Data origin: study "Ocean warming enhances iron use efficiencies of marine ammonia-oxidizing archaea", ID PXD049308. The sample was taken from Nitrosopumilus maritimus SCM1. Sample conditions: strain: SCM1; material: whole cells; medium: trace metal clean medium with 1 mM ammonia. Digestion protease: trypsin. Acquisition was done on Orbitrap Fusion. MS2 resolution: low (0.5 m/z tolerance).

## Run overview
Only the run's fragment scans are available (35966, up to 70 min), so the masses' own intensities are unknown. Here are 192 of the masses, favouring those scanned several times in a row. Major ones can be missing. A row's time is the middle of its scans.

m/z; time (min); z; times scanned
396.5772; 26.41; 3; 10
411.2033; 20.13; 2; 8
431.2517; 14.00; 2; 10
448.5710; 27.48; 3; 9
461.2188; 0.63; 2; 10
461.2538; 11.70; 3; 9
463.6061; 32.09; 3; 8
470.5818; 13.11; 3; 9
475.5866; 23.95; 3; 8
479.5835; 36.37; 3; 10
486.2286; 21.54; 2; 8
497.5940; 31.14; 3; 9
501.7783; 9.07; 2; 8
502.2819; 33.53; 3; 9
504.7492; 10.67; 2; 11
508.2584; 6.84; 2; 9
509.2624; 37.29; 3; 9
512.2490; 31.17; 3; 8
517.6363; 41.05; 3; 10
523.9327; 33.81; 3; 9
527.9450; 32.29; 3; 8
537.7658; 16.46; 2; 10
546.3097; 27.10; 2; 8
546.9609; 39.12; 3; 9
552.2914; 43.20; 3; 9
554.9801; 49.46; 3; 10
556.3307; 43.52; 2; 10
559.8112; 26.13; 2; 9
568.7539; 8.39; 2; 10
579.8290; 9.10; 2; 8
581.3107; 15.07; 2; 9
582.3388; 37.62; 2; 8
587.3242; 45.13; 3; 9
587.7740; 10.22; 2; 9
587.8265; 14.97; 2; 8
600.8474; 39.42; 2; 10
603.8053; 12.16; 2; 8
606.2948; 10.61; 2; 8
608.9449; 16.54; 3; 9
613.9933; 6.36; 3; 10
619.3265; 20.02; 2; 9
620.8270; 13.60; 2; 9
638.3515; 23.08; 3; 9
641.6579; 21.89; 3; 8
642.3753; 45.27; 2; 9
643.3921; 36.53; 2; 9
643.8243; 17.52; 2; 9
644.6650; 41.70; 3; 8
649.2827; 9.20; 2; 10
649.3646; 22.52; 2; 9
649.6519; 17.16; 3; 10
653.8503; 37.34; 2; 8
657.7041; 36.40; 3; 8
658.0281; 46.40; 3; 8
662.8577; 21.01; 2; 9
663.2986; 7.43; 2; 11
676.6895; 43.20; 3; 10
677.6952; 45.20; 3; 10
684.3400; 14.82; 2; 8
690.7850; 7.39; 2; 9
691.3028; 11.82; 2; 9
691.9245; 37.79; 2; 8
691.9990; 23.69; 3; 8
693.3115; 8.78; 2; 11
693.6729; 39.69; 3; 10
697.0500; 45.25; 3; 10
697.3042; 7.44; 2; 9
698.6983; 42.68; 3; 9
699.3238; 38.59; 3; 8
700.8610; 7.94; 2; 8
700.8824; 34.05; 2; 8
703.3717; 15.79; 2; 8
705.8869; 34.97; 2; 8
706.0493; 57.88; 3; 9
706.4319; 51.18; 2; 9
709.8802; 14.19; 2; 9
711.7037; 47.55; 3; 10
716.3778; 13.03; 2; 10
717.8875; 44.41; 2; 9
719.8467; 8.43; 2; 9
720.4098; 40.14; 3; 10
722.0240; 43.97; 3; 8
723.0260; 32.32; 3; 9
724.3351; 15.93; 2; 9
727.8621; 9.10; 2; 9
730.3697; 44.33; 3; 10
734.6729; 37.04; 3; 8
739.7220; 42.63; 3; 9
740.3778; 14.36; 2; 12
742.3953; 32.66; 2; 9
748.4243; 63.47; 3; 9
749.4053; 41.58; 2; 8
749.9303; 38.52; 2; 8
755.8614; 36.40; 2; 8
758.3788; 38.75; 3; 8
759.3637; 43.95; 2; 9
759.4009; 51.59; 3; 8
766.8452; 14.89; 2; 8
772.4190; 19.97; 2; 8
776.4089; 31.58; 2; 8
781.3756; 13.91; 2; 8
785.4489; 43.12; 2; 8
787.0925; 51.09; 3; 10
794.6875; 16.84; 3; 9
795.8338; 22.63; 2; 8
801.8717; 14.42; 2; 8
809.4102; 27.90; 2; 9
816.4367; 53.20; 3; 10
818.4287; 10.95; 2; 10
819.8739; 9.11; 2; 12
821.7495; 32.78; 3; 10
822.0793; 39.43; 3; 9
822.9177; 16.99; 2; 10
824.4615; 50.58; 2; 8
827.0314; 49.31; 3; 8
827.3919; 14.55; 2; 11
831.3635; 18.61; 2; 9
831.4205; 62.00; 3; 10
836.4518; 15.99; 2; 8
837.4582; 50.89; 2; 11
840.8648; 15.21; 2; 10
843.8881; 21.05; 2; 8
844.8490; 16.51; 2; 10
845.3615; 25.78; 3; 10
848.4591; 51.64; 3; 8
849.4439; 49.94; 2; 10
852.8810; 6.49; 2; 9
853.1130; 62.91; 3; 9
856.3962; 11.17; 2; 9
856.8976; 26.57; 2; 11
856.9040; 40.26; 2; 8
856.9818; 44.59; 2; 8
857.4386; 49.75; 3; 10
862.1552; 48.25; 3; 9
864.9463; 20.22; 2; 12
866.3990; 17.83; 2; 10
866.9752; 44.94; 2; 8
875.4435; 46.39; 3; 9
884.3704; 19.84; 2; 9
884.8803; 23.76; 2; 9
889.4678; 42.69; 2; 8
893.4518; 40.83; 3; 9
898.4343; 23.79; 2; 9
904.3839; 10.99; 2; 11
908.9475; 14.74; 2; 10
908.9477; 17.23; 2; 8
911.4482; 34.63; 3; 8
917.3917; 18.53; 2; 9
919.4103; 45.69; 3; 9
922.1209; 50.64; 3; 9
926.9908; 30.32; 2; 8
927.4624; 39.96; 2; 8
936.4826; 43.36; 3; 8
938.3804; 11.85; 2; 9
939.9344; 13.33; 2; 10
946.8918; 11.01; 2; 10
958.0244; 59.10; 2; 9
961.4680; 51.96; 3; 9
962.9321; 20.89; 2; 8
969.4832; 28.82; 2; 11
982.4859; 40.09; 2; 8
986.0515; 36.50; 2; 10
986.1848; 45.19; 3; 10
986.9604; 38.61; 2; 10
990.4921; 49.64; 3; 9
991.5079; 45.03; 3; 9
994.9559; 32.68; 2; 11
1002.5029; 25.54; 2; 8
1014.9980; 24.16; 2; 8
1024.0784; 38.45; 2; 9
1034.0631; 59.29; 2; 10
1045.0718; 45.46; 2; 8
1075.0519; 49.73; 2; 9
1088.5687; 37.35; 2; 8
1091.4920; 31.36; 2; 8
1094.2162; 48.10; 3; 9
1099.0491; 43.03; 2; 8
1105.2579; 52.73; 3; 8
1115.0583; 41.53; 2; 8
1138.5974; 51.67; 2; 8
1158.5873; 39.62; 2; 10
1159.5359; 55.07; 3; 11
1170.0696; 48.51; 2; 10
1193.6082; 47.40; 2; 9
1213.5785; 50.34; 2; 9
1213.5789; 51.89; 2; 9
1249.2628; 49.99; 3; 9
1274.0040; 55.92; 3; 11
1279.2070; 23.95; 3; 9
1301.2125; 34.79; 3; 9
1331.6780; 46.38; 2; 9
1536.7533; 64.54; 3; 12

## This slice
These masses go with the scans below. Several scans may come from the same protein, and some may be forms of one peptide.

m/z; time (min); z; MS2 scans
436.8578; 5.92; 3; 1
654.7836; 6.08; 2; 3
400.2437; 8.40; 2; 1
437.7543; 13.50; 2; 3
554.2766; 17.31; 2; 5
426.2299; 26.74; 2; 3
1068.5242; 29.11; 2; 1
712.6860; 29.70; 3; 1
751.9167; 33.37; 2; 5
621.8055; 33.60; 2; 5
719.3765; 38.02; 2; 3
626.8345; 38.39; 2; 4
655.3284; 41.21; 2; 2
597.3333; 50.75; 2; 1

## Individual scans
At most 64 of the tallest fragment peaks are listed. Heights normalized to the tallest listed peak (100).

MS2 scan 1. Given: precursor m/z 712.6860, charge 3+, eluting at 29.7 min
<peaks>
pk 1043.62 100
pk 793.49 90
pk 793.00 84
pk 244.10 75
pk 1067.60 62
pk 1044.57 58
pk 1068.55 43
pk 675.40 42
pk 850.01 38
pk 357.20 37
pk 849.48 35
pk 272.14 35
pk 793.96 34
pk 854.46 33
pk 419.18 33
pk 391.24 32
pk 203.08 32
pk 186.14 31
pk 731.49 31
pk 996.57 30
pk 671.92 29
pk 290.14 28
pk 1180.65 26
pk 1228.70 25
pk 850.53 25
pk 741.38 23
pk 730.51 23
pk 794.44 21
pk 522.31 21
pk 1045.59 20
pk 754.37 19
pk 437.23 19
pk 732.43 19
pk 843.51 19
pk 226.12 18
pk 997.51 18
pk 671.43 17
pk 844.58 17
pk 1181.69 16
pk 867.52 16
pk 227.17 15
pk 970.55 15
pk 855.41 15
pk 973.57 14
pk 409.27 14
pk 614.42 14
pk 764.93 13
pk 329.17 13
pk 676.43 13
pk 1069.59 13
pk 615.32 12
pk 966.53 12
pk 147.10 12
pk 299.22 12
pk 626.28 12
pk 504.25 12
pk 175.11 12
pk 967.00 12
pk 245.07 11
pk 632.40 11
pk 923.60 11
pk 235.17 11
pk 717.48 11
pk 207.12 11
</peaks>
Sequences that fit:
#1 GFTQSHQIAVNVLDYSDGGK - 99%
Annotated peaks: y1 at 147.10; y2-H2O at 186.14; b5-NH3 at 504.25; y6 at 626.28; y7 at 741.38; y8 at 854.46; y8 iso1 at 855.41; y18++ at 966.53; b9 at 970.55; y10 at 1067.60; y10 iso1 at 1068.55

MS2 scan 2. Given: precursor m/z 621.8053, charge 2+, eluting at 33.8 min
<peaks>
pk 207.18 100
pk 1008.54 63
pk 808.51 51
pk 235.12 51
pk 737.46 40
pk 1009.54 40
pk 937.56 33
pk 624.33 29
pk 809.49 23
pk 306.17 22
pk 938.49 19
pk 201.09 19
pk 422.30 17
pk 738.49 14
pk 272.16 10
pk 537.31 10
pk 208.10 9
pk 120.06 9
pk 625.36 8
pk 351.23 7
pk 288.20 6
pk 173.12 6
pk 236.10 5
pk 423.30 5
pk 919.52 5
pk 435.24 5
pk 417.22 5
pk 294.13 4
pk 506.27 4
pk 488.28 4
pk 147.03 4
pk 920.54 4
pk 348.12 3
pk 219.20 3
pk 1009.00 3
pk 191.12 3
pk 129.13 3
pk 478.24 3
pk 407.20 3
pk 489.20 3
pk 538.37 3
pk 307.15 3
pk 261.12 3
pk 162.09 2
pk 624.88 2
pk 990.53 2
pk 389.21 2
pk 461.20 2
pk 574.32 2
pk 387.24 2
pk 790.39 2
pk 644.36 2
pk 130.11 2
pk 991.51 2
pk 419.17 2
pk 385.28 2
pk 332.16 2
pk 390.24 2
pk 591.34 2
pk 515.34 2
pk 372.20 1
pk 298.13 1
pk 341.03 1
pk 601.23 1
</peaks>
Sequences that fit:
#1 SFAEALSDAGFK - 99%
Annotated peaks: F immonium at 120.06; y1-H2O at 129.13; y1 at 147.03; a2 at 207.18; b2 at 235.12; b3-H2O at 288.20; y2 at 294.13; b3 at 306.17; y3 at 351.23; a4 at 407.20; b4-H2O at 417.22; y4 at 422.30; y4 iso1 at 423.30; b4 at 435.24; a5 at 478.24; b5-H2O at 488.28; b5 at 506.27; y5 at 537.31; y5 iso1 at 538.37; y6 at 624.33; y7 at 737.46; y7 iso1 at 738.49; y8-H2O at 790.39; y8 at 808.51; y8 iso1 at 809.49; y9-H2O at 919.52; y9 at 937.56; y9 iso1 at 938.49; y10-H2O at 990.53; y10 at 1008.54

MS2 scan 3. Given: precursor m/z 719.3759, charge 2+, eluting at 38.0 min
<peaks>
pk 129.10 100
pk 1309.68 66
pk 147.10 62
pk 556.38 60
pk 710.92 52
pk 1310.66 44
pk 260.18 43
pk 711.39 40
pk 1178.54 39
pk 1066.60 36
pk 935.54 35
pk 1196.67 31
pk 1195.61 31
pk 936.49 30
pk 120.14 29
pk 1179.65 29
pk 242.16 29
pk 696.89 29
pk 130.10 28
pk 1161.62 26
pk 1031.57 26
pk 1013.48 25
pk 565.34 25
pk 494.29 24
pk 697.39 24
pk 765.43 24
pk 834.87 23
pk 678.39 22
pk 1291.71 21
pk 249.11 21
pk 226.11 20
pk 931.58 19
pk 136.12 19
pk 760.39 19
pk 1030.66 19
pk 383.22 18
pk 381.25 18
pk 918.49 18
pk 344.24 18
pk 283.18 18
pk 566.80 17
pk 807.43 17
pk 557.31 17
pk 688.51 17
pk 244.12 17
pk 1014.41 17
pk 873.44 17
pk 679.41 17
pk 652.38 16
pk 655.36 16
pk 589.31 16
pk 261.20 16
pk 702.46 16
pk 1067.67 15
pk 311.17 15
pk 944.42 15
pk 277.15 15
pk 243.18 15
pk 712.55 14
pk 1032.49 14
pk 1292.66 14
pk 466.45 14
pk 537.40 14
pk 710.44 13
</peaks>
Sequences that fit:
#1 KNEMQEIASFIK - 99%
Annotated peaks: F immonium at 120.14; y1-H2O at 129.10; y1 at 147.10; b2-NH3 at 226.11; y2-H2O at 242.16; y2 at 260.18; a3 at 344.24; y4 at 494.29; y5 at 565.34; y11++ at 655.36; y6 at 678.39; prec-H2O++ at 710.44; b6 at 760.39; y7 at 807.43; b7 at 873.44; y8-NH3 at 918.49; y8 at 935.54; b8 at 944.42; b9-H2O at 1013.48; b9 at 1031.57; b9 iso1 at 1032.49; y9 at 1066.60; y9 iso1 at 1067.67; b10-NH3 at 1161.62; b10 at 1178.54; b10 iso1 at 1179.65; y10 at 1195.61; b11 at 1291.71; y11 at 1309.68; y11 iso1 at 1310.66

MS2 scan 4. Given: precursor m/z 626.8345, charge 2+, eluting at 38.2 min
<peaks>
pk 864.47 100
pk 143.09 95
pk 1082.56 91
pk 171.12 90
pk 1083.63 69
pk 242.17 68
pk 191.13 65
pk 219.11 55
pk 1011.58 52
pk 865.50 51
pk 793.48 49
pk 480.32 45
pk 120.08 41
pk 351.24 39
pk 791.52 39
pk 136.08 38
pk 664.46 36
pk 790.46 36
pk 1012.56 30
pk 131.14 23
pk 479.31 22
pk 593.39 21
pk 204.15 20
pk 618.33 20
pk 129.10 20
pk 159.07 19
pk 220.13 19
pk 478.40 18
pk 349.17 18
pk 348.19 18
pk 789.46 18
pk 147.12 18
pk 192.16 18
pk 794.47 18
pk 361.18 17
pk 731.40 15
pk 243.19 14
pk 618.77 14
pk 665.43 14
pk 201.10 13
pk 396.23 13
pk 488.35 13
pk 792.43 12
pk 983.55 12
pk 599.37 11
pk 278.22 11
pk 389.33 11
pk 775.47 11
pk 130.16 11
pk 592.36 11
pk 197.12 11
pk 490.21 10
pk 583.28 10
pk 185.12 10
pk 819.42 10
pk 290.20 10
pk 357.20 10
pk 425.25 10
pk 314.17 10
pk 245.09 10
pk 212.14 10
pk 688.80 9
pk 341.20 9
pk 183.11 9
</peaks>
Sequences that fit:
#1 AVAFAEALEFGK - 99%
Annotated peaks: F immonium at 120.08; y1-H2O at 129.10; a2 at 143.09; y1 at 147.12; b2 at 171.12; y2 at 204.15; b3 at 242.17; y3 at 351.24; a4 at 361.18; b4 at 389.33; y4 at 480.32; y5 at 593.39; y6 at 664.46; y6 iso1 at 665.43; y7-H2O at 775.47; y7 at 793.48; y7 iso1 at 794.47; y8 at 864.47; y8 iso1 at 865.50; y9 at 1011.58; y9 iso1 at 1012.56; y10 at 1082.56; y10 iso1 at 1083.63

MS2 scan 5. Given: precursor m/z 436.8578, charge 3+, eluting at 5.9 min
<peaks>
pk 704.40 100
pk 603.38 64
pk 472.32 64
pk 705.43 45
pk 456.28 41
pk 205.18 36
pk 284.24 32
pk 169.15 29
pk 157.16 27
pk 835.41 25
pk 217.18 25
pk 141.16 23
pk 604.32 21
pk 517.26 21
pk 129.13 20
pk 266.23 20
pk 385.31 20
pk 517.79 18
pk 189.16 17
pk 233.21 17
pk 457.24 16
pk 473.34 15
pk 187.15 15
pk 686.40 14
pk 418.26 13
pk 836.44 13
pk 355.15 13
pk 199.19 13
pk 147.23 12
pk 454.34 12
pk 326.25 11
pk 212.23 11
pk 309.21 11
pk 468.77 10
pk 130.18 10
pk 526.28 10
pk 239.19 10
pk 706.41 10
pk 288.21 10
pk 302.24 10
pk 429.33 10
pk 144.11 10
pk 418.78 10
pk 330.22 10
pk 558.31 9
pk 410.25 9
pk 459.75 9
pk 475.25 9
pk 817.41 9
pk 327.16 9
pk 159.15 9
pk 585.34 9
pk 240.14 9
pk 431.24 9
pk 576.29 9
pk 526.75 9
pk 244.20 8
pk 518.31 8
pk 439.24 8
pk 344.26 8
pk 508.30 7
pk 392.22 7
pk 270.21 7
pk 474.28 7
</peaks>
Sequences that fit:
#1 EGADTMTMSTHK - 99%
Annotated peaks: y1-H2O at 129.13; y1 at 147.23; a2 at 159.15; b2-H2O at 169.15; b2 at 187.15; y2-H2O at 266.23; y2 at 284.24; y5++ at 302.24; b4-H2O at 355.15; y3 at 385.31; y7++ at 418.26; prec-H2O+++ at 431.24; b5-H2O at 456.28; b5-H2O iso1 at 457.24; y8++ at 468.77; y4 at 472.32; y4 iso1 at 473.34; b5 at 474.28; y9++ at 526.28; y5-H2O at 585.34; y5 at 603.38; y5 iso1 at 604.32; y6 at 704.40; y6 iso1 at 705.43; y7 at 835.41; y7 iso1 at 836.44

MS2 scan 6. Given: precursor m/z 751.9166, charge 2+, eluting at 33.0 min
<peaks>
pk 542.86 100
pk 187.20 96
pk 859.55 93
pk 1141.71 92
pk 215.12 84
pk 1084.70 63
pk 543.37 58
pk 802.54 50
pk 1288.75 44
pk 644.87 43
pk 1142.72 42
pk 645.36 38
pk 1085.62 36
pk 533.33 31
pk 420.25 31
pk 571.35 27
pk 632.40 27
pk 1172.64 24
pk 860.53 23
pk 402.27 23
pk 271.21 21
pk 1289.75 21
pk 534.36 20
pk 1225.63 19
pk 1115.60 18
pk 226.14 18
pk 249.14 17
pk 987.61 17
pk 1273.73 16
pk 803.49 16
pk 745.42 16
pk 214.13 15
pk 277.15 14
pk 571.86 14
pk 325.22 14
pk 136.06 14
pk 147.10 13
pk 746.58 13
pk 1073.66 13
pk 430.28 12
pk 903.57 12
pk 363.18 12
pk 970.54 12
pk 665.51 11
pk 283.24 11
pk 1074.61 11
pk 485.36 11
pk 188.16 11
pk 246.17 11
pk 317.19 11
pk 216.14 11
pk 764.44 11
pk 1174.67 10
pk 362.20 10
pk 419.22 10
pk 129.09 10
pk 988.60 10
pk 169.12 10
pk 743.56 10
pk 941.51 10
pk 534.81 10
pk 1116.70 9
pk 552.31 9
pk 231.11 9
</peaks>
Sequences that fit:
#1 TLFGPQGGLVLGSEK - 99%
Annotated peaks: y1-H2O at 129.09; y1 at 147.10; a2 at 187.20; b2 at 215.12; b3 at 362.20; y3 at 363.18; b4 at 419.22; y4 at 420.25; y9++ at 430.28; y5 at 533.33; y11++ at 542.86; y12++ at 571.35; y6 at 632.40; y13++ at 644.87; y7 at 745.42; y8 at 802.54; y8 iso1 at 803.49; y9 at 859.55; y9 iso1 at 860.53; b10 or y10-NH3 at 970.54; y10 at 987.61; y10 iso1 at 988.60; y11 at 1084.70; y11 iso1 at 1085.62; y12 at 1141.71; y12 iso1 at 1142.72; y13 at 1288.75; y13 iso1 at 1289.75

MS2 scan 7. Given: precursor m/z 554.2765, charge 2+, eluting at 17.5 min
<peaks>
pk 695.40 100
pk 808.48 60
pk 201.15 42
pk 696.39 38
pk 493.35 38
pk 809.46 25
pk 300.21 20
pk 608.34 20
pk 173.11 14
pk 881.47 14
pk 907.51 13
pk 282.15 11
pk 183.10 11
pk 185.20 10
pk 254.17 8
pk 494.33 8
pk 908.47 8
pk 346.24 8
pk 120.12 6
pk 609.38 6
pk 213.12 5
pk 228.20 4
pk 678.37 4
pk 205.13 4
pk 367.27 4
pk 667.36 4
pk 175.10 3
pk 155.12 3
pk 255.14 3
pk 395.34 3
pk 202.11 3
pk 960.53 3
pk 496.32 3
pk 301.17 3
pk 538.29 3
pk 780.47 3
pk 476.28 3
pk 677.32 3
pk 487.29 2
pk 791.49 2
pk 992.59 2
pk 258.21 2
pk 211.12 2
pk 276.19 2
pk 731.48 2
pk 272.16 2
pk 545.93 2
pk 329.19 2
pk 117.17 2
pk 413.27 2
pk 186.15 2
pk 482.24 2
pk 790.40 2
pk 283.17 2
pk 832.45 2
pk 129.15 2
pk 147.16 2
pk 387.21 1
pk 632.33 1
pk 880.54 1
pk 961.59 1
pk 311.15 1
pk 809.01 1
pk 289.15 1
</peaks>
Sequences that fit:
#1 EAVISDFGNR - 99%
Annotated peaks: F immonium at 120.12; a2 at 173.11; y1 at 175.10; b2-H2O at 183.10; b2 at 201.15; b3-H2O at 282.15; b3 at 300.21; y3 at 346.24; b4-H2O at 395.34; b4 at 413.27; y4-NH3 at 476.28; y4 at 493.35; y4 iso1 at 494.33; y5 at 608.34; y5 iso1 at 609.38; y6-H2O at 677.32; y6-NH3 at 678.37; y6 at 695.40; y6 iso1 at 696.39; y7 at 808.48; y8 at 907.51; y8 iso1 at 908.47; y9-H2O at 960.53

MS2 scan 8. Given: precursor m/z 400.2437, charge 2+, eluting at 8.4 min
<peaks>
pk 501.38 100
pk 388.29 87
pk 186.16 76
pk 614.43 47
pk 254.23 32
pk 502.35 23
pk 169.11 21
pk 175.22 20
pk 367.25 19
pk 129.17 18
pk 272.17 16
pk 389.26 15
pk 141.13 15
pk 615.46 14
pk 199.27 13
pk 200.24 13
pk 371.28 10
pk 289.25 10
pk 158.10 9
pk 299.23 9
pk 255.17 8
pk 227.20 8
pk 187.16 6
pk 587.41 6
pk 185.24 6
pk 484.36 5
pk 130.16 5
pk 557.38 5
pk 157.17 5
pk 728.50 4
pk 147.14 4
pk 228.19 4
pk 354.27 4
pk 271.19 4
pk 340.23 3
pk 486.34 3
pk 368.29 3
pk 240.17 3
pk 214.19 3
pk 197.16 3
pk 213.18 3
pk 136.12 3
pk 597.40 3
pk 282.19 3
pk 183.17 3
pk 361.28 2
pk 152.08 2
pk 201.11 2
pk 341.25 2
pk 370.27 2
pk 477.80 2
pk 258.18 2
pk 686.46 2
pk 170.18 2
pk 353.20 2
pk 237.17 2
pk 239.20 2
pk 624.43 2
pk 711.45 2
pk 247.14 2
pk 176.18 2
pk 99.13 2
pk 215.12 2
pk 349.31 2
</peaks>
Sequences that fit:
#1 ANIIVNR - 99%
Annotated peaks: y1-H2O at 157.17; a2 or y1-NH3 at 158.10; b2-NH3 at 169.11; y1 at 175.22; b2 at 186.16; y2-NH3 at 272.17; b3-NH3 at 282.19; y2 at 289.25; b3 at 299.23; y3-H2O at 370.27; y3-NH3 at 371.28; y3 at 388.29; y3 iso1 at 389.26; y4-NH3 at 484.36; y4 at 501.38; y4 iso1 at 502.35; y5 at 614.43; y5 iso1 at 615.46; y6 at 728.50

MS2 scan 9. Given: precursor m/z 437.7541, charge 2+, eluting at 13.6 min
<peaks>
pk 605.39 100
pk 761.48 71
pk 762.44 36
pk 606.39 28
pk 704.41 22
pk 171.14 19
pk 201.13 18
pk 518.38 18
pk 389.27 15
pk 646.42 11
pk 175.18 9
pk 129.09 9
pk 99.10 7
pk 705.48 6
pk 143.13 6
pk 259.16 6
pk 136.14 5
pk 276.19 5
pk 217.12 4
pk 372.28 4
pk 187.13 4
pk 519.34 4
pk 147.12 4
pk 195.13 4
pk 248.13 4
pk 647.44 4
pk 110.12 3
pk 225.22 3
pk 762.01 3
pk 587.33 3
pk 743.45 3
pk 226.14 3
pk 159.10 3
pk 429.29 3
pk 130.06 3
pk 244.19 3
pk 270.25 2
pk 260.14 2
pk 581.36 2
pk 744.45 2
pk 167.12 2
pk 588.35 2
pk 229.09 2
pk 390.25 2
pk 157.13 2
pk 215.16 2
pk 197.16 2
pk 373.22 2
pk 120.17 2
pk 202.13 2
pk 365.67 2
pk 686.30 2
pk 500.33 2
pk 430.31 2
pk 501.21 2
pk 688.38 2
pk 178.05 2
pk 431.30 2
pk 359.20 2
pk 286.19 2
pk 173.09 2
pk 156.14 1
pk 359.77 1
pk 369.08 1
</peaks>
Sequences that fit:
#1 LGVSEITR - 99%
Annotated peaks: a2 at 143.13; b2 at 171.14; y1 at 175.18; y2-NH3 at 259.16; b3 at 270.25; y2 at 276.19; y3 at 389.27; y3 iso1 at 390.25; y4 at 518.38; y4 iso1 at 519.34; b6-H2O at 581.36; y5-H2O at 587.33; y5 at 605.39; y5 iso1 at 606.39; y6 at 704.41; y6 iso1 at 705.48; y7-H2O at 743.45; y7 at 761.48

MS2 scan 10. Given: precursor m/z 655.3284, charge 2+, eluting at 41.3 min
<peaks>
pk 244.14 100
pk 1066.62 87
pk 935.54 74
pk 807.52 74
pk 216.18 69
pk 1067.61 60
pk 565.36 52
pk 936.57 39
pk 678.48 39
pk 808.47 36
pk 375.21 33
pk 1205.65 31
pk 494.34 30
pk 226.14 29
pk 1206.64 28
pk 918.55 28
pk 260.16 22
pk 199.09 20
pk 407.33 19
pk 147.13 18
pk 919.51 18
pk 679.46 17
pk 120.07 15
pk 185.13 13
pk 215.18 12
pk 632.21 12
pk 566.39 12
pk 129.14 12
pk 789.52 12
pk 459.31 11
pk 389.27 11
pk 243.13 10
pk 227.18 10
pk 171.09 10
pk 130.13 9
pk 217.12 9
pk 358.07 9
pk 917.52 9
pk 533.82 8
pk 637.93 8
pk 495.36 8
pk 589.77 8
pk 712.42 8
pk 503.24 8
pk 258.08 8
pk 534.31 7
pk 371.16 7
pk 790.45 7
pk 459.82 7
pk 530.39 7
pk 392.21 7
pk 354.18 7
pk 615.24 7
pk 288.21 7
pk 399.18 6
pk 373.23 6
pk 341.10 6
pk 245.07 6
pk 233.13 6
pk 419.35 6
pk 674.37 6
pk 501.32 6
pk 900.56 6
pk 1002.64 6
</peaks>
Against scan 3, the neutral mass is about 128.10 Da lighter. Recurring here: scan 3's y1, y2, y4, y5, y6, y7, y8 and y9. Moved by the same mass: scan 3's b6 to 632.21 (b5 here).
Sequences that fit:
#1 NEMQEIASFIK - 99%
Annotated peaks: F immonium at 120.07; y1-H2O at 129.14; y1 at 147.13; a2 at 216.18; b2-H2O at 226.14; y2-NH3 at 243.13; b2 at 244.14; y2 at 260.16; b3-NH3 at 358.07; b3 at 375.21; y3-H2O at 389.27; y3 at 407.33; y8-H2O++ at 459.31; y4 at 494.34; y4 iso1 at 495.36; b4 at 503.24; y9++ at 533.82; y5 at 565.36; y5 iso1 at 566.39; b5-NH3 at 615.24; b5 at 632.21; y6 at 678.48; y6 iso1 at 679.46; y7-H2O at 789.52; y7 at 807.52; y7 iso1 at 808.47; y8-H2O at 917.52; y8-NH3 at 918.55; y8-NH3 iso1 at 919.51; y8 at 935.54; y8 iso1 at 936.57; y9 at 1066.62; y9 iso1 at 1067.61

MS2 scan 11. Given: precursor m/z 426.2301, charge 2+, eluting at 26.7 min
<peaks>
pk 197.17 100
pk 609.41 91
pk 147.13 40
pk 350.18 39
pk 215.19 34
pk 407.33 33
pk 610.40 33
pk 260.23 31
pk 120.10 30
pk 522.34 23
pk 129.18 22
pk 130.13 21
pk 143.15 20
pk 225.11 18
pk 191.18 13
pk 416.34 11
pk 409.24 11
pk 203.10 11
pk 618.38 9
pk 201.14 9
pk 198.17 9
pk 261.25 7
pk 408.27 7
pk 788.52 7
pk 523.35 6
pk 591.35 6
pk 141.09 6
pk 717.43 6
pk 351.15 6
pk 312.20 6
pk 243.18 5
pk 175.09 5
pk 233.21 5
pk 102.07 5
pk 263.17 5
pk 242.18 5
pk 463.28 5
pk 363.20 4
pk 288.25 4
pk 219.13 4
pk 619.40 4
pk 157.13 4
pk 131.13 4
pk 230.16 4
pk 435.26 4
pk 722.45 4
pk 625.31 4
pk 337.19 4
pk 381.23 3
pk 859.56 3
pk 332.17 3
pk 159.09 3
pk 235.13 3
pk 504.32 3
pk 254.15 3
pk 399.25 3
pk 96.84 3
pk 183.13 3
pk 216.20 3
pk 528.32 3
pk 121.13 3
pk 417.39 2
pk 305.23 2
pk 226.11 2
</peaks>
Sequences that fit:
#1 ELSDFLK - 99%
Annotated peaks: a1 at 102.07; F immonium at 120.10; y1-H2O at 129.18; y1 at 147.13; a2 at 215.19; b2-H2O at 225.11; y2 at 260.23; y5++ at 305.23; b3-H2O at 312.20; y3 at 407.33; y3 iso1 at 408.27; y4-H2O at 504.32; y4 at 522.34; y4 iso1 at 523.35; y5-H2O at 591.35; y5 at 609.41; y5 iso1 at 610.40; y6 at 722.45

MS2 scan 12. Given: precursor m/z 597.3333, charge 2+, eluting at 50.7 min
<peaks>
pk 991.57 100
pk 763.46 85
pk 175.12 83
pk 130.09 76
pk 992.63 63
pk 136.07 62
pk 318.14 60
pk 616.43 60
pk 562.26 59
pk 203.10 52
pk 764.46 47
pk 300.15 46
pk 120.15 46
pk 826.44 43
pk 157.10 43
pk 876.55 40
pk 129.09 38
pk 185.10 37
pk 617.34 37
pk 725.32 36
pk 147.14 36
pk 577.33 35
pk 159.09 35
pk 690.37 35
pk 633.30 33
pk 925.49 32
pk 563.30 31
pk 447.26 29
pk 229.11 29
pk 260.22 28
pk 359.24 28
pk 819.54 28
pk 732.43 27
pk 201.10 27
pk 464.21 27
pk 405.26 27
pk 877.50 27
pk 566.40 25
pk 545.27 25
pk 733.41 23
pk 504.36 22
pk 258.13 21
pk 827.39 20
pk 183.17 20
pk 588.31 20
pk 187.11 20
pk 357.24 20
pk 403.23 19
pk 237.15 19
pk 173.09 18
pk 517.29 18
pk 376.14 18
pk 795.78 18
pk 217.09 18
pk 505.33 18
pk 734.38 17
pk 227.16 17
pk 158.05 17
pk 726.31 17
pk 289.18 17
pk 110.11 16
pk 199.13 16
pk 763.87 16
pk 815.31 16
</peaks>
Sequences that fit:
#1 TTDLFAWVLK - 99%
Annotated peaks: F immonium at 120.15; y1-H2O at 129.09; y1 at 147.14; W immonium at 159.09; a2 at 175.12; b2-H2O at 185.10; b2 at 203.10; y2 at 260.22; b3-H2O at 300.15; b3 at 318.14; y3 at 359.24; a4 at 403.23; y4 at 545.27; prec-H2O++ at 588.31; y5 at 616.43; y6 at 763.46; y7 at 876.55; y7 iso1 at 877.50; y8 at 991.57; y8 iso1 at 992.63

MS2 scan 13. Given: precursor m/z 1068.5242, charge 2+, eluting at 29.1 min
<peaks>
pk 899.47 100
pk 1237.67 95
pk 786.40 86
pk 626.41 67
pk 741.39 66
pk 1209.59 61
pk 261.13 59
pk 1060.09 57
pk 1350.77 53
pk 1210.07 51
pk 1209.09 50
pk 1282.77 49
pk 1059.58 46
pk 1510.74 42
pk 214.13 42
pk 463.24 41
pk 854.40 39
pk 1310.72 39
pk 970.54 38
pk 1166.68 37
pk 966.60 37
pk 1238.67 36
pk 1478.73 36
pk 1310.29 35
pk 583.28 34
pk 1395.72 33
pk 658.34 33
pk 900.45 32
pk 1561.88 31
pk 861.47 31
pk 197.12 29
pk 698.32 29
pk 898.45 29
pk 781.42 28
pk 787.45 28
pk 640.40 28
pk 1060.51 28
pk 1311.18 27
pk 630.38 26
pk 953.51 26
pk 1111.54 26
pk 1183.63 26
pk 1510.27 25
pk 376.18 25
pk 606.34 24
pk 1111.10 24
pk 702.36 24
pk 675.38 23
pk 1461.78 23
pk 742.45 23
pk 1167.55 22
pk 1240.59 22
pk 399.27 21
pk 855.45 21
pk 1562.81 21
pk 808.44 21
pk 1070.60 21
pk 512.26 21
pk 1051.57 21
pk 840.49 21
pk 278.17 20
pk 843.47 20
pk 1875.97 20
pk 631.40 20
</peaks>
Same neutral mass as scan 1, at another charge. The peaks in common include that scan's b9, y6, y7, y8 and y18++.
Sequences that fit:
#1 GFTQSHQIAVNVLDYSDGGK - 99%
Annotated peaks: y3 at 261.13; a3 at 278.17; y4 at 376.18; y5 at 463.24; y6 at 626.41; a6 at 630.38; b6-H2O at 640.40; b6 at 658.34; y7 at 741.39; y7 iso1 at 742.45; b7 at 786.40; b7 iso1 at 787.45; y15++ at 808.44; y8 at 854.40; y8 iso1 at 855.45; b8 at 899.47; b8 iso1 at 900.45; y9 or b9-NH3 at 953.51; y18++ at 966.60; b9 at 970.54; b10-H2O at 1051.57; prec-H2O++ at 1059.58; y11 at 1166.68; y11 iso1 at 1167.55; b11 at 1183.63; y12 at 1237.67; y12 iso1 at 1238.67; b12 at 1282.77; y13 at 1350.77; b13 at 1395.72; y14-NH3 at 1461.78; y14 at 1478.73; b14 at 1510.74; b17 at 1875.97

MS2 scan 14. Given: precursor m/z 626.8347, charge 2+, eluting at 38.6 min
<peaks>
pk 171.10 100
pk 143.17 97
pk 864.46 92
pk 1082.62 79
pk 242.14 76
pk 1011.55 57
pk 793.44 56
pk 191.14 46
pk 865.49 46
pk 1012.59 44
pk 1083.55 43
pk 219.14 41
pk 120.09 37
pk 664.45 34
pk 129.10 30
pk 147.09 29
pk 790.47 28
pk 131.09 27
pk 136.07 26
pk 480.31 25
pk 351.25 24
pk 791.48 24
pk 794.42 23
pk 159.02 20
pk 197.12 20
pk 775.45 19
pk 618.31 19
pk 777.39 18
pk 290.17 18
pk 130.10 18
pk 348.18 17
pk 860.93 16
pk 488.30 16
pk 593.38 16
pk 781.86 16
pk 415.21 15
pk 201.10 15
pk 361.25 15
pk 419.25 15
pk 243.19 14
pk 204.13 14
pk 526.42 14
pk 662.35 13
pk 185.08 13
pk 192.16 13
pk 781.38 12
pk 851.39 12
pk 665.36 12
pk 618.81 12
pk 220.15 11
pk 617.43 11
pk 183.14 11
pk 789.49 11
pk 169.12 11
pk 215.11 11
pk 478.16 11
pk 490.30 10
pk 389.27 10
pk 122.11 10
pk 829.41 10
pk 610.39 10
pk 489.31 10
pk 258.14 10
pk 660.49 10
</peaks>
The same precursor as scan 4 and at about the same time. Shared peaks include scan 4's y3, y4, y5, y6, y7, y8, y9 and y10.
Sequences that fit:
#1 AVAFAEALEFGK - 99%
Annotated peaks: F immonium at 120.09; y1-H2O at 129.10; a2 at 143.17; y1 at 147.09; b2 at 171.10; y2 at 204.13; b3 at 242.14; y3 at 351.25; a4 at 361.25; b4 at 389.27; y4 at 480.31; y5 at 593.38; b7 at 660.49; y6 at 664.45; y6 iso1 at 665.36; y7-H2O at 775.45; y7 at 793.44; y7 iso1 at 794.42; y8 at 864.46; y8 iso1 at 865.49; y9 at 1011.55; y9 iso1 at 1012.59; y10 at 1082.62; y10 iso1 at 1083.55

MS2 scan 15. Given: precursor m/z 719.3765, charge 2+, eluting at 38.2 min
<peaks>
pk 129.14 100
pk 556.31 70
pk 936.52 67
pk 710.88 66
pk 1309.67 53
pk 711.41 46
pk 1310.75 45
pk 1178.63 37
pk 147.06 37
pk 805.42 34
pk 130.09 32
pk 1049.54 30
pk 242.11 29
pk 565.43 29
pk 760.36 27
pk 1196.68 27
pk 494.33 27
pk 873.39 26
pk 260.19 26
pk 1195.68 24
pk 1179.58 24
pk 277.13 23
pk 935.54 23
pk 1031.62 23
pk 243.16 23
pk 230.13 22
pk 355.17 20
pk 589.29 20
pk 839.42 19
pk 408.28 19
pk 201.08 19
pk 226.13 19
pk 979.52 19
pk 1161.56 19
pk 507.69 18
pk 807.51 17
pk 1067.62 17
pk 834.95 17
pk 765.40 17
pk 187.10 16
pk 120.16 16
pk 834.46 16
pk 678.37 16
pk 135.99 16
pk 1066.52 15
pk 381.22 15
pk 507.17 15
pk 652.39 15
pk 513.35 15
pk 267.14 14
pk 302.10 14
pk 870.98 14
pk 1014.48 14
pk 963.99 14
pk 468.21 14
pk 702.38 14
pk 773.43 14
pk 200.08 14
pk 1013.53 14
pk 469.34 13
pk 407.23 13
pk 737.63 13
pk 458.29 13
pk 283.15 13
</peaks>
Same precursor as scan 3 and at about the same time. The peaks in common include that scan's y4, y5, y6, y7, y8, y9, y10 and y11.
Sequences that fit:
#1 KNEMQEIASFIK - 99%
Annotated peaks: F immonium at 120.16; y1-H2O at 129.14; y1 at 147.06; b2-NH3 at 226.13; y2 at 260.19; b3-NH3 at 355.17; y3 at 407.23; y8++ at 468.21; y4 at 494.33; y5 at 565.43; y6 at 678.37; b6 at 760.36; y7 at 807.51; b7 at 873.39; y8 at 935.54; b9-H2O at 1013.53; b9-NH3 at 1014.48; b9 at 1031.62; y9-NH3 at 1049.54; y9 at 1066.52; b10-NH3 at 1161.56; b10 at 1178.63; b10 iso1 at 1179.58; y10 at 1195.68; y11 at 1309.67; y11 iso1 at 1310.75

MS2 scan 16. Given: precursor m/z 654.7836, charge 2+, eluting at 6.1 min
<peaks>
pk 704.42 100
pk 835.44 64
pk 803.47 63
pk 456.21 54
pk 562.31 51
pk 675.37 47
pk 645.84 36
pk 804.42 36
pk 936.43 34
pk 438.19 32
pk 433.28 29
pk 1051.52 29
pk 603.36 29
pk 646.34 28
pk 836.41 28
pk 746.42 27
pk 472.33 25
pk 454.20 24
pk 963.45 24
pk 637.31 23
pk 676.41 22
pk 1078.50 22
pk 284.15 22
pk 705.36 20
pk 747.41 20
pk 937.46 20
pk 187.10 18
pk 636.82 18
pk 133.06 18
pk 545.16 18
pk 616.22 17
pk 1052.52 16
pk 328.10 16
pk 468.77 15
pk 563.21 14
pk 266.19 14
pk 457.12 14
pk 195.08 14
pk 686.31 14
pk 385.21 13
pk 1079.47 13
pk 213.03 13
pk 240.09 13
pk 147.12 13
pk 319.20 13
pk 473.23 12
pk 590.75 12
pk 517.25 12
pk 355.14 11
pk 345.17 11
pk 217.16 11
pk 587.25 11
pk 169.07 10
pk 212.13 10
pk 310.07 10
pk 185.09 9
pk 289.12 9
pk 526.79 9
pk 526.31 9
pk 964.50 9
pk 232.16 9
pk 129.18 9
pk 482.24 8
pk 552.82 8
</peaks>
Same neutral mass as scan 5, at another charge and at about the same time. The peaks in common include that scan's y2, y3, y4, y5, y6, y7, y8++ and y9++.
Sequences that fit:
#1 EGADTMTMSTHK - 99%
Annotated peaks: y1-H2O at 129.18; y1 at 147.12; b2-H2O at 169.07; b2 at 187.10; b3-H2O at 240.09; y2-H2O at 266.19; y2 at 284.15; a4 at 345.17; b4-H2O at 355.14; y3 at 385.21; b5-H2O at 456.21; b5-H2O iso1 at 457.12; y8++ at 468.77; y4 at 472.33; y9++ at 526.31; b6-H2O at 587.25; y5 at 603.36; prec-H2O++ at 645.84; y6 at 704.42; y6 iso1 at 705.36; y7 at 835.44; y7 iso1 at 836.41; y8 at 936.43; y8 iso1 at 937.46; y9 at 1051.52; y9 iso1 at 1052.52

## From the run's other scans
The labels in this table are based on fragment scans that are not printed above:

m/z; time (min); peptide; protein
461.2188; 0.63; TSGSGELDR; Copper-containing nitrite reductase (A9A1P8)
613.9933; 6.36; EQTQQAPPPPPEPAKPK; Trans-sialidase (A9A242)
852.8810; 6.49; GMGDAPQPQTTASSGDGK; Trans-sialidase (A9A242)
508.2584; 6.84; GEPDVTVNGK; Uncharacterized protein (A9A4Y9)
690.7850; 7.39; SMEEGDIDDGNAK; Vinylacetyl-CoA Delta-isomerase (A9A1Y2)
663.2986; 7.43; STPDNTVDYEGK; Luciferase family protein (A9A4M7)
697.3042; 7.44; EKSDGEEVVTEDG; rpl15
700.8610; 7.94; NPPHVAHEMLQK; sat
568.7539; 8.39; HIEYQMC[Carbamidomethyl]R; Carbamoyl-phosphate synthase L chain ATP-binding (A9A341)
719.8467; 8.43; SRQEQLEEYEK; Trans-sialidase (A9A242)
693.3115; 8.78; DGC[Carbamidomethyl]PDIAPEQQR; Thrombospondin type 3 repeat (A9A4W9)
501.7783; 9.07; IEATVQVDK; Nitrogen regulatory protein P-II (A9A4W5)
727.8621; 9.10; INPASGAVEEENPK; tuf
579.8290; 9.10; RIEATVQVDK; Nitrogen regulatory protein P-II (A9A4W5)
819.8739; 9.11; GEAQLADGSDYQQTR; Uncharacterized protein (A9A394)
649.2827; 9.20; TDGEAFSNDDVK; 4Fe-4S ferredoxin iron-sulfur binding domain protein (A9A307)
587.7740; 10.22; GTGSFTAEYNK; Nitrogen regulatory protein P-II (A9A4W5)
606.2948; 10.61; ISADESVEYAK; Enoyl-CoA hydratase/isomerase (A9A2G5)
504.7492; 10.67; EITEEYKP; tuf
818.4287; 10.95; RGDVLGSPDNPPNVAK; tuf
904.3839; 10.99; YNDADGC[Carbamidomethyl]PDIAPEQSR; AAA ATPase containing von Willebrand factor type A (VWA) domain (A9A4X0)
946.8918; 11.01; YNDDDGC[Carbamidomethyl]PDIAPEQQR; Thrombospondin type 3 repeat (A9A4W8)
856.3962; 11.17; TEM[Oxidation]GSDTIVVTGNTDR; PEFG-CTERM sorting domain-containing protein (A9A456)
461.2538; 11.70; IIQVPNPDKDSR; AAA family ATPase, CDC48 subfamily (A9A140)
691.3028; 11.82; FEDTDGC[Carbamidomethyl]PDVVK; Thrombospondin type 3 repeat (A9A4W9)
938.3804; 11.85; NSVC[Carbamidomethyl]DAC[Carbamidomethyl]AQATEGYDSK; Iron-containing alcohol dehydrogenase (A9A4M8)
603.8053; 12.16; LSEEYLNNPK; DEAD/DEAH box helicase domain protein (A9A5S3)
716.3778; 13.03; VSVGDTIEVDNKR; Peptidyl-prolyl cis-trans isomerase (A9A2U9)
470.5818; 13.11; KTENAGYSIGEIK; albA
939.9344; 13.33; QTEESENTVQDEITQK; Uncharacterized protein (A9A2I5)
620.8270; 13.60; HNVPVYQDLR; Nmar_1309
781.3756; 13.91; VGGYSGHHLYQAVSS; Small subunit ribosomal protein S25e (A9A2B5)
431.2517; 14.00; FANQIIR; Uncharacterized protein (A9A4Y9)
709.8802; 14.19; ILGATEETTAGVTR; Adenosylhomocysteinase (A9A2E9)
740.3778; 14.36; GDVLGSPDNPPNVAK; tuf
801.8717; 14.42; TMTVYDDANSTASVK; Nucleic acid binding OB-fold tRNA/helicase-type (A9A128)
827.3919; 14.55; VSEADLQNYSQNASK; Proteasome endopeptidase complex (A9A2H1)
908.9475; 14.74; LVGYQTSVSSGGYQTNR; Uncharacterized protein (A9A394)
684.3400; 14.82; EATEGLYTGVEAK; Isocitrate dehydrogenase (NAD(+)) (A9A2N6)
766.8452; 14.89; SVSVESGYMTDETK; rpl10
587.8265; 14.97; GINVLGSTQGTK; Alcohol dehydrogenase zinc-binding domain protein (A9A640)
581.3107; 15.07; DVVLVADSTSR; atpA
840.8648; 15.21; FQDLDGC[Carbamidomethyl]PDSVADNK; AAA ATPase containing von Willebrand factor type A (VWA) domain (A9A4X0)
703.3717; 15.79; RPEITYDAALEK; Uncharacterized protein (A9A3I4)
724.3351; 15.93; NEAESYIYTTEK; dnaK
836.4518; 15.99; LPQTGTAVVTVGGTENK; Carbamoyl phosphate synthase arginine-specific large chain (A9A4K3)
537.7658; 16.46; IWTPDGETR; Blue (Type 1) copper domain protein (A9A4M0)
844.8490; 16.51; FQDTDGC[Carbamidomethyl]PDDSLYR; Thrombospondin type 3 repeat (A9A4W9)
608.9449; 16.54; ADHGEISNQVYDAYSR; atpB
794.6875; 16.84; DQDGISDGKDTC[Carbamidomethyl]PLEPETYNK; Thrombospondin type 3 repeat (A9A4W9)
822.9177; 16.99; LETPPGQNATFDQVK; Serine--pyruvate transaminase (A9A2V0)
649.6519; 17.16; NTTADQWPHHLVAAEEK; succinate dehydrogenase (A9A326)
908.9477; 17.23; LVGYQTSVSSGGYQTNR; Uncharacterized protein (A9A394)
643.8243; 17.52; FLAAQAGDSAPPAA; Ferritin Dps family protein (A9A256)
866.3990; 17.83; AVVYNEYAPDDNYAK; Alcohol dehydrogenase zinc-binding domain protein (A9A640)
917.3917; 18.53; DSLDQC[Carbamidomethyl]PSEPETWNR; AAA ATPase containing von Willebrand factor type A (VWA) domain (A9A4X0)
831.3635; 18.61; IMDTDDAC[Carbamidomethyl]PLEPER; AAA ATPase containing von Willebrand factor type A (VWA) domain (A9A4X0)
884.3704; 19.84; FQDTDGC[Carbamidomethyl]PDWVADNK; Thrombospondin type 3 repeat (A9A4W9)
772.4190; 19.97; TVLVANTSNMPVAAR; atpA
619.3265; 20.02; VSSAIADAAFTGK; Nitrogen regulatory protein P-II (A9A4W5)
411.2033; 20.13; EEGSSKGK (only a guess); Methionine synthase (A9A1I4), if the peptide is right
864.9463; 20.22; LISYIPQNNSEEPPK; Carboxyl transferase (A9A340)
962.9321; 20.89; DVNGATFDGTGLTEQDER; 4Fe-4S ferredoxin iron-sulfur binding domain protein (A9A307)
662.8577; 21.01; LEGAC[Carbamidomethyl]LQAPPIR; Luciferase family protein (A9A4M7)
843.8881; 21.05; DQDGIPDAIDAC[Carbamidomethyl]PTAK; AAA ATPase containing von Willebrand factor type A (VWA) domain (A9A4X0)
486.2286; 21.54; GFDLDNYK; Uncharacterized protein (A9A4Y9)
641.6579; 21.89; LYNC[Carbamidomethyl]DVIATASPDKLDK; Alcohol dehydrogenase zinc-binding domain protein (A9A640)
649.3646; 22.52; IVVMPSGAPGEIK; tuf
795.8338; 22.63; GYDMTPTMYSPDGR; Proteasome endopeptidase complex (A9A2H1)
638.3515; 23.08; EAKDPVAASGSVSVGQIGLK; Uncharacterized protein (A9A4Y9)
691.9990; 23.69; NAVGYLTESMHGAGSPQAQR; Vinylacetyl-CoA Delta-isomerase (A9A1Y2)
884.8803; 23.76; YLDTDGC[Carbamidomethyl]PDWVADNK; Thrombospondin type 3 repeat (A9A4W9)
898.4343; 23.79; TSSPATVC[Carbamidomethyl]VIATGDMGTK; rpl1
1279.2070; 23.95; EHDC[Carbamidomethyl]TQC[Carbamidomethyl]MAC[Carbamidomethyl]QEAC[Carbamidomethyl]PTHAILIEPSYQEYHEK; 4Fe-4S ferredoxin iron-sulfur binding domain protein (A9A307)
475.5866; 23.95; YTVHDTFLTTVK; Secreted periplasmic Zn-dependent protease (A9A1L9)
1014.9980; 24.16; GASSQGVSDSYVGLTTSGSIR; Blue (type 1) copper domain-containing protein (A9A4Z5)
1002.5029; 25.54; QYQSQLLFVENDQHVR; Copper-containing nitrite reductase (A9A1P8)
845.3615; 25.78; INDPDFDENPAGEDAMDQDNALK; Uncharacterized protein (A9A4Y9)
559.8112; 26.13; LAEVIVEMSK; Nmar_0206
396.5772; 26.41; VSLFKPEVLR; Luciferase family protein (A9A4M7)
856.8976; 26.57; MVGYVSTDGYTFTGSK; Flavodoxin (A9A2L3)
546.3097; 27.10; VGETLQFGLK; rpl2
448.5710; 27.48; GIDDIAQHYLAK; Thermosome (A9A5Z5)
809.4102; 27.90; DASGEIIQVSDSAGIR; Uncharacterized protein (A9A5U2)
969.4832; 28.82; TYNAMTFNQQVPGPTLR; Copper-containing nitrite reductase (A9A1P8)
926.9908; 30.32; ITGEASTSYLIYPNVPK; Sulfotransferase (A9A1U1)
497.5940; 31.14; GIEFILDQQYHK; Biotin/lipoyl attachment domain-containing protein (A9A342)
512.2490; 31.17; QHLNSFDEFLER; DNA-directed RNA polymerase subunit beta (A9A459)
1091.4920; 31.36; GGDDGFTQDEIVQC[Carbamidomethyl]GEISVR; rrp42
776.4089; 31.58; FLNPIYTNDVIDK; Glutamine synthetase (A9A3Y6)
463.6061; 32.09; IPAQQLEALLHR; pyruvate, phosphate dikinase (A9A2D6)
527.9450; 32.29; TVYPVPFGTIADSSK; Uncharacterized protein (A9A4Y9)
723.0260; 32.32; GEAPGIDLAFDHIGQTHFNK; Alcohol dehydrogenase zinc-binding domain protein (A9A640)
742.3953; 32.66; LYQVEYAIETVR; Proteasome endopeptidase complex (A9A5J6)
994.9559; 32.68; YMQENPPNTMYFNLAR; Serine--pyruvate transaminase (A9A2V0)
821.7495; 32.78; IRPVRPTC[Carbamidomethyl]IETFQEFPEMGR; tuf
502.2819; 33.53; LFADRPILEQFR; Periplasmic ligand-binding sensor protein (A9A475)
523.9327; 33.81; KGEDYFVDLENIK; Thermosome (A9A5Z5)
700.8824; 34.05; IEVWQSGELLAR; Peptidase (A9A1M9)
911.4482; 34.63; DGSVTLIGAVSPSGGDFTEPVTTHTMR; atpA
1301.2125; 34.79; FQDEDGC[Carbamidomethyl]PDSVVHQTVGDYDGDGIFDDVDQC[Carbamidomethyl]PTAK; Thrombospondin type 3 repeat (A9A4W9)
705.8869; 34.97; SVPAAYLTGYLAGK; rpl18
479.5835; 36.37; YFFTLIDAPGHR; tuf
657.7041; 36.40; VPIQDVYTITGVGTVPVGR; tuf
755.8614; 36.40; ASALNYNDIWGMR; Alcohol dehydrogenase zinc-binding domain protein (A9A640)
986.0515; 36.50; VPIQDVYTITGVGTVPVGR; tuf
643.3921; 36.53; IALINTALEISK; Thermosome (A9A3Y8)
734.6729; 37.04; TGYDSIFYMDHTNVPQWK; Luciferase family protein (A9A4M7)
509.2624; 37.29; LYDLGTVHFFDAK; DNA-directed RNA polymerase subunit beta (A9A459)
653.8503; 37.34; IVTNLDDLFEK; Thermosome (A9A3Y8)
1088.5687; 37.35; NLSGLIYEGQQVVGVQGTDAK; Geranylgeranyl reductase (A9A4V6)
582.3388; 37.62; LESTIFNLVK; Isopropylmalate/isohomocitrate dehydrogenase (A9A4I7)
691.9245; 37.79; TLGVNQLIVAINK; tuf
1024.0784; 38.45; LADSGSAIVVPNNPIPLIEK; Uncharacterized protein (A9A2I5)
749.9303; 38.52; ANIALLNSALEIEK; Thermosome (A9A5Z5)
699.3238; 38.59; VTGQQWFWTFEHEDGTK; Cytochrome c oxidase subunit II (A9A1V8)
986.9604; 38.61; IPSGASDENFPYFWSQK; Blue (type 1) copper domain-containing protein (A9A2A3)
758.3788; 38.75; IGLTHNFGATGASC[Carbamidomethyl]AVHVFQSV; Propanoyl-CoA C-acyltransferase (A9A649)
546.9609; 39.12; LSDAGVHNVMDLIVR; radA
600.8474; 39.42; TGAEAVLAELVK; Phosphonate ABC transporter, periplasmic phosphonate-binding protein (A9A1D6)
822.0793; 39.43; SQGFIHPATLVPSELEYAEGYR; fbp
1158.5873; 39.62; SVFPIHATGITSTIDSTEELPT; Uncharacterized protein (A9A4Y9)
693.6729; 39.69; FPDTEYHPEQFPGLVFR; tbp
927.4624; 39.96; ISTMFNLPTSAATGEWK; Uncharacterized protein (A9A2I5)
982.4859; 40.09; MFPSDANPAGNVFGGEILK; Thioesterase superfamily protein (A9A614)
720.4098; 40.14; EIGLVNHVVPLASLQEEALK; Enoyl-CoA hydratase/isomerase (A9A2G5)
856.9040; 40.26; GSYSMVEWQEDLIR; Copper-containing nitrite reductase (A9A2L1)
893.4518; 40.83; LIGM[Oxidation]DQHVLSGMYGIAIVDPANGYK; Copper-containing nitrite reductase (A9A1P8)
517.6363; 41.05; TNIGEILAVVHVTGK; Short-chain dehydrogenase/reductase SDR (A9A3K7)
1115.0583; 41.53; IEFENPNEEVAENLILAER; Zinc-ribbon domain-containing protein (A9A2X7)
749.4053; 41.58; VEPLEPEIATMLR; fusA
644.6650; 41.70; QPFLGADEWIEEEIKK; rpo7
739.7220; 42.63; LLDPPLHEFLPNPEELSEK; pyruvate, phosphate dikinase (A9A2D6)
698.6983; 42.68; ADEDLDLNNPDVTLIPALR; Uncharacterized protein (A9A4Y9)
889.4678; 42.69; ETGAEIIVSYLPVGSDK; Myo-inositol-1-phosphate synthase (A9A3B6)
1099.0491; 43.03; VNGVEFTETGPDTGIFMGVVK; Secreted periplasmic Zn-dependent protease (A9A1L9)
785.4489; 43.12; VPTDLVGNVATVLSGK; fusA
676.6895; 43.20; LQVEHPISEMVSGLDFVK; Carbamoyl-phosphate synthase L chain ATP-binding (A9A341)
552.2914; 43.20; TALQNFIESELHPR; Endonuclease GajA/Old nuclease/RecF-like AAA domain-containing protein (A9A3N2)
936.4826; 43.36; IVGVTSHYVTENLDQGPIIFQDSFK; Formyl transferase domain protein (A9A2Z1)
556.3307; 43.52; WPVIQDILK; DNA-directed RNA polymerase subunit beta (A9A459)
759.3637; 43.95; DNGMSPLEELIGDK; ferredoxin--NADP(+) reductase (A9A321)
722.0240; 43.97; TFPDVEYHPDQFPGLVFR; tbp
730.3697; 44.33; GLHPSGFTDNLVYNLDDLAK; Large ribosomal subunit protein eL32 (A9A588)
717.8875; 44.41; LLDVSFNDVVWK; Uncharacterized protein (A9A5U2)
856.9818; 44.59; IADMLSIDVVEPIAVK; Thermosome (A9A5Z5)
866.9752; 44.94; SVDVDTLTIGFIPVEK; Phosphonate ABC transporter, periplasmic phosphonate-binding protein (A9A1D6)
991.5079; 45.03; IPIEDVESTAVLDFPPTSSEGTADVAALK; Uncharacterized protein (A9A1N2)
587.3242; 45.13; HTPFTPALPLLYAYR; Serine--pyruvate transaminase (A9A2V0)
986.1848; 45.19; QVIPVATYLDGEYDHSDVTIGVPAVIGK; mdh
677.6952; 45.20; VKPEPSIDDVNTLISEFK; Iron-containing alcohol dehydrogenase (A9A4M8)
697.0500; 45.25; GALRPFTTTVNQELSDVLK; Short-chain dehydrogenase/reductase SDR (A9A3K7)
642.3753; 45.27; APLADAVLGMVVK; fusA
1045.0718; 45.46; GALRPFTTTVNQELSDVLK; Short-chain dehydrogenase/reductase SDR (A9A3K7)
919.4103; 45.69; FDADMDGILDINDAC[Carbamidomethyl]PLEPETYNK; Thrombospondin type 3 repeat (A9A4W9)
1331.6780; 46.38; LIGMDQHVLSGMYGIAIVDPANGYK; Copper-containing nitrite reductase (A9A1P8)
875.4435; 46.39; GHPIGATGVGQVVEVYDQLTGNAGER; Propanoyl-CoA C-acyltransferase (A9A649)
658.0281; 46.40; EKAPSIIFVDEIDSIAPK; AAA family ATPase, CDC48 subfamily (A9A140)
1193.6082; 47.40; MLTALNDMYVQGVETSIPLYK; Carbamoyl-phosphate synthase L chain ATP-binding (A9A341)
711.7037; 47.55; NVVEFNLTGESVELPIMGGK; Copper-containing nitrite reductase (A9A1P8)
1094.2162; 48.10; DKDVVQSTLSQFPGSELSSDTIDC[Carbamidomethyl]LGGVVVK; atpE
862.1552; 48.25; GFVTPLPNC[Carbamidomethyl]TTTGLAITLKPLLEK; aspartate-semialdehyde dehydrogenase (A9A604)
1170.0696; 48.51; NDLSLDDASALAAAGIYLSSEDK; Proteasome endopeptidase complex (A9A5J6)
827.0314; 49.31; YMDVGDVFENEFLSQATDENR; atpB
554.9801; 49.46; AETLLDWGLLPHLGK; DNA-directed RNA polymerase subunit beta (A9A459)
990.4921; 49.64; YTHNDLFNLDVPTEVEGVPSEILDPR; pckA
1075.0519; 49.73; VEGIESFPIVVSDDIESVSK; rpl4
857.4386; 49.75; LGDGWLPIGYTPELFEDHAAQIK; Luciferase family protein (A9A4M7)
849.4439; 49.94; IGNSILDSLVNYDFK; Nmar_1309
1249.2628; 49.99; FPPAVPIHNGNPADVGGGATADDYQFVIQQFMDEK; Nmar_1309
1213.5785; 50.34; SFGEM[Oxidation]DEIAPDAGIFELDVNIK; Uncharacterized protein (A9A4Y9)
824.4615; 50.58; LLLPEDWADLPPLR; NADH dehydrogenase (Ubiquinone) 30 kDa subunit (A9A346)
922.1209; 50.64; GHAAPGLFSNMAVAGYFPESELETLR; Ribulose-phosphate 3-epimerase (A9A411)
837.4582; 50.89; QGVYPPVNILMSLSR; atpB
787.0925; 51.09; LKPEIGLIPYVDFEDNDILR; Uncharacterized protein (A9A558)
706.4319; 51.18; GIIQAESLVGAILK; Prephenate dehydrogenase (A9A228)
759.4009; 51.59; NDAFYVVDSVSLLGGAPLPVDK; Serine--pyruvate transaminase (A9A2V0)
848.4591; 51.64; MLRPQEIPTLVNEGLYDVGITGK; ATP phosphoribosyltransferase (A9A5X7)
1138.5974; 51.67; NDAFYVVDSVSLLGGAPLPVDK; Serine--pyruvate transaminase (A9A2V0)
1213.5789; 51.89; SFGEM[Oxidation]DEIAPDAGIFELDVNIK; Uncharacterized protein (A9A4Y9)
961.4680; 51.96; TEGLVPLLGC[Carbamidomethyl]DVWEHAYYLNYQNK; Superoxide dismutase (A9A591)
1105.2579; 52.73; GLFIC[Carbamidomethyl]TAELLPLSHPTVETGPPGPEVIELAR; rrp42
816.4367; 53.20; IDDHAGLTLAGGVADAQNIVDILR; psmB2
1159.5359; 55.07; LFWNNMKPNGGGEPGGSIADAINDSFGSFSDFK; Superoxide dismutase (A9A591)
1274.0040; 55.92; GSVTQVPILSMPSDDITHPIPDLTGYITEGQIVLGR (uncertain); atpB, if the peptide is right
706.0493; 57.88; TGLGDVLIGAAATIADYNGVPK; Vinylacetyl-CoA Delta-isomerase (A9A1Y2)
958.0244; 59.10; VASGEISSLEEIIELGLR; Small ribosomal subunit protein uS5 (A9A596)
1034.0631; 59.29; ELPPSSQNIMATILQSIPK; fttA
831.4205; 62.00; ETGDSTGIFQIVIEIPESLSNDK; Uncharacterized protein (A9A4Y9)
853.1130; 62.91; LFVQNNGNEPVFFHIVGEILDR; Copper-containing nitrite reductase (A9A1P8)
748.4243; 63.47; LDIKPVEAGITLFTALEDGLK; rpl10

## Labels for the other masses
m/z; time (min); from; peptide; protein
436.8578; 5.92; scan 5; EGADTMTMSTHK; glyA
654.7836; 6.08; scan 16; EGADTMTMSTHK; glyA
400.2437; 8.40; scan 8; ANIIVNR; glyA
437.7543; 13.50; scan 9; LGVSEITR; glyA
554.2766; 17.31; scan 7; EAVISDFGNR; glyA
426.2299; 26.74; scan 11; ELSDFLK; glyA
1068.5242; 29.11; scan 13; GFTQSHQIAVNVLDYSDGGK; glyA
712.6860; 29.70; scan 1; GFTQSHQIAVNVLDYSDGGK; glyA
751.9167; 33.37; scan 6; TLFGPQGGLVLGSEK; glyA
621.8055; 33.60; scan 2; SFAEALSDAGFK; glyA
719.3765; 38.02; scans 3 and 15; KNEMQEIASFIK; glyA
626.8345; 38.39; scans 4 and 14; AVAFAEALEFGK; glyA
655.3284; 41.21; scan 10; NEMQEIASFIK; glyA
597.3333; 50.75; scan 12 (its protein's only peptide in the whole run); TTDLFAWVLK; PBS lyase HEAT domain protein repeat-containing protein (A9A172) (rests on one peptide)
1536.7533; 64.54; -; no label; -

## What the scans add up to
- Scans 1, 2, 3, 4, 5, 6, 7, 8, 9, 10, 11, 13, 14, 15 and 16: 11 peptides of Serine hydroxymethyltransferase (glyA, A9A3Y9). These scans cover residues 43-52, 193-199, 227-253, 279-290, 302-313, 320-339, 347-353, 374-381 and 386-397 of its 440 residues.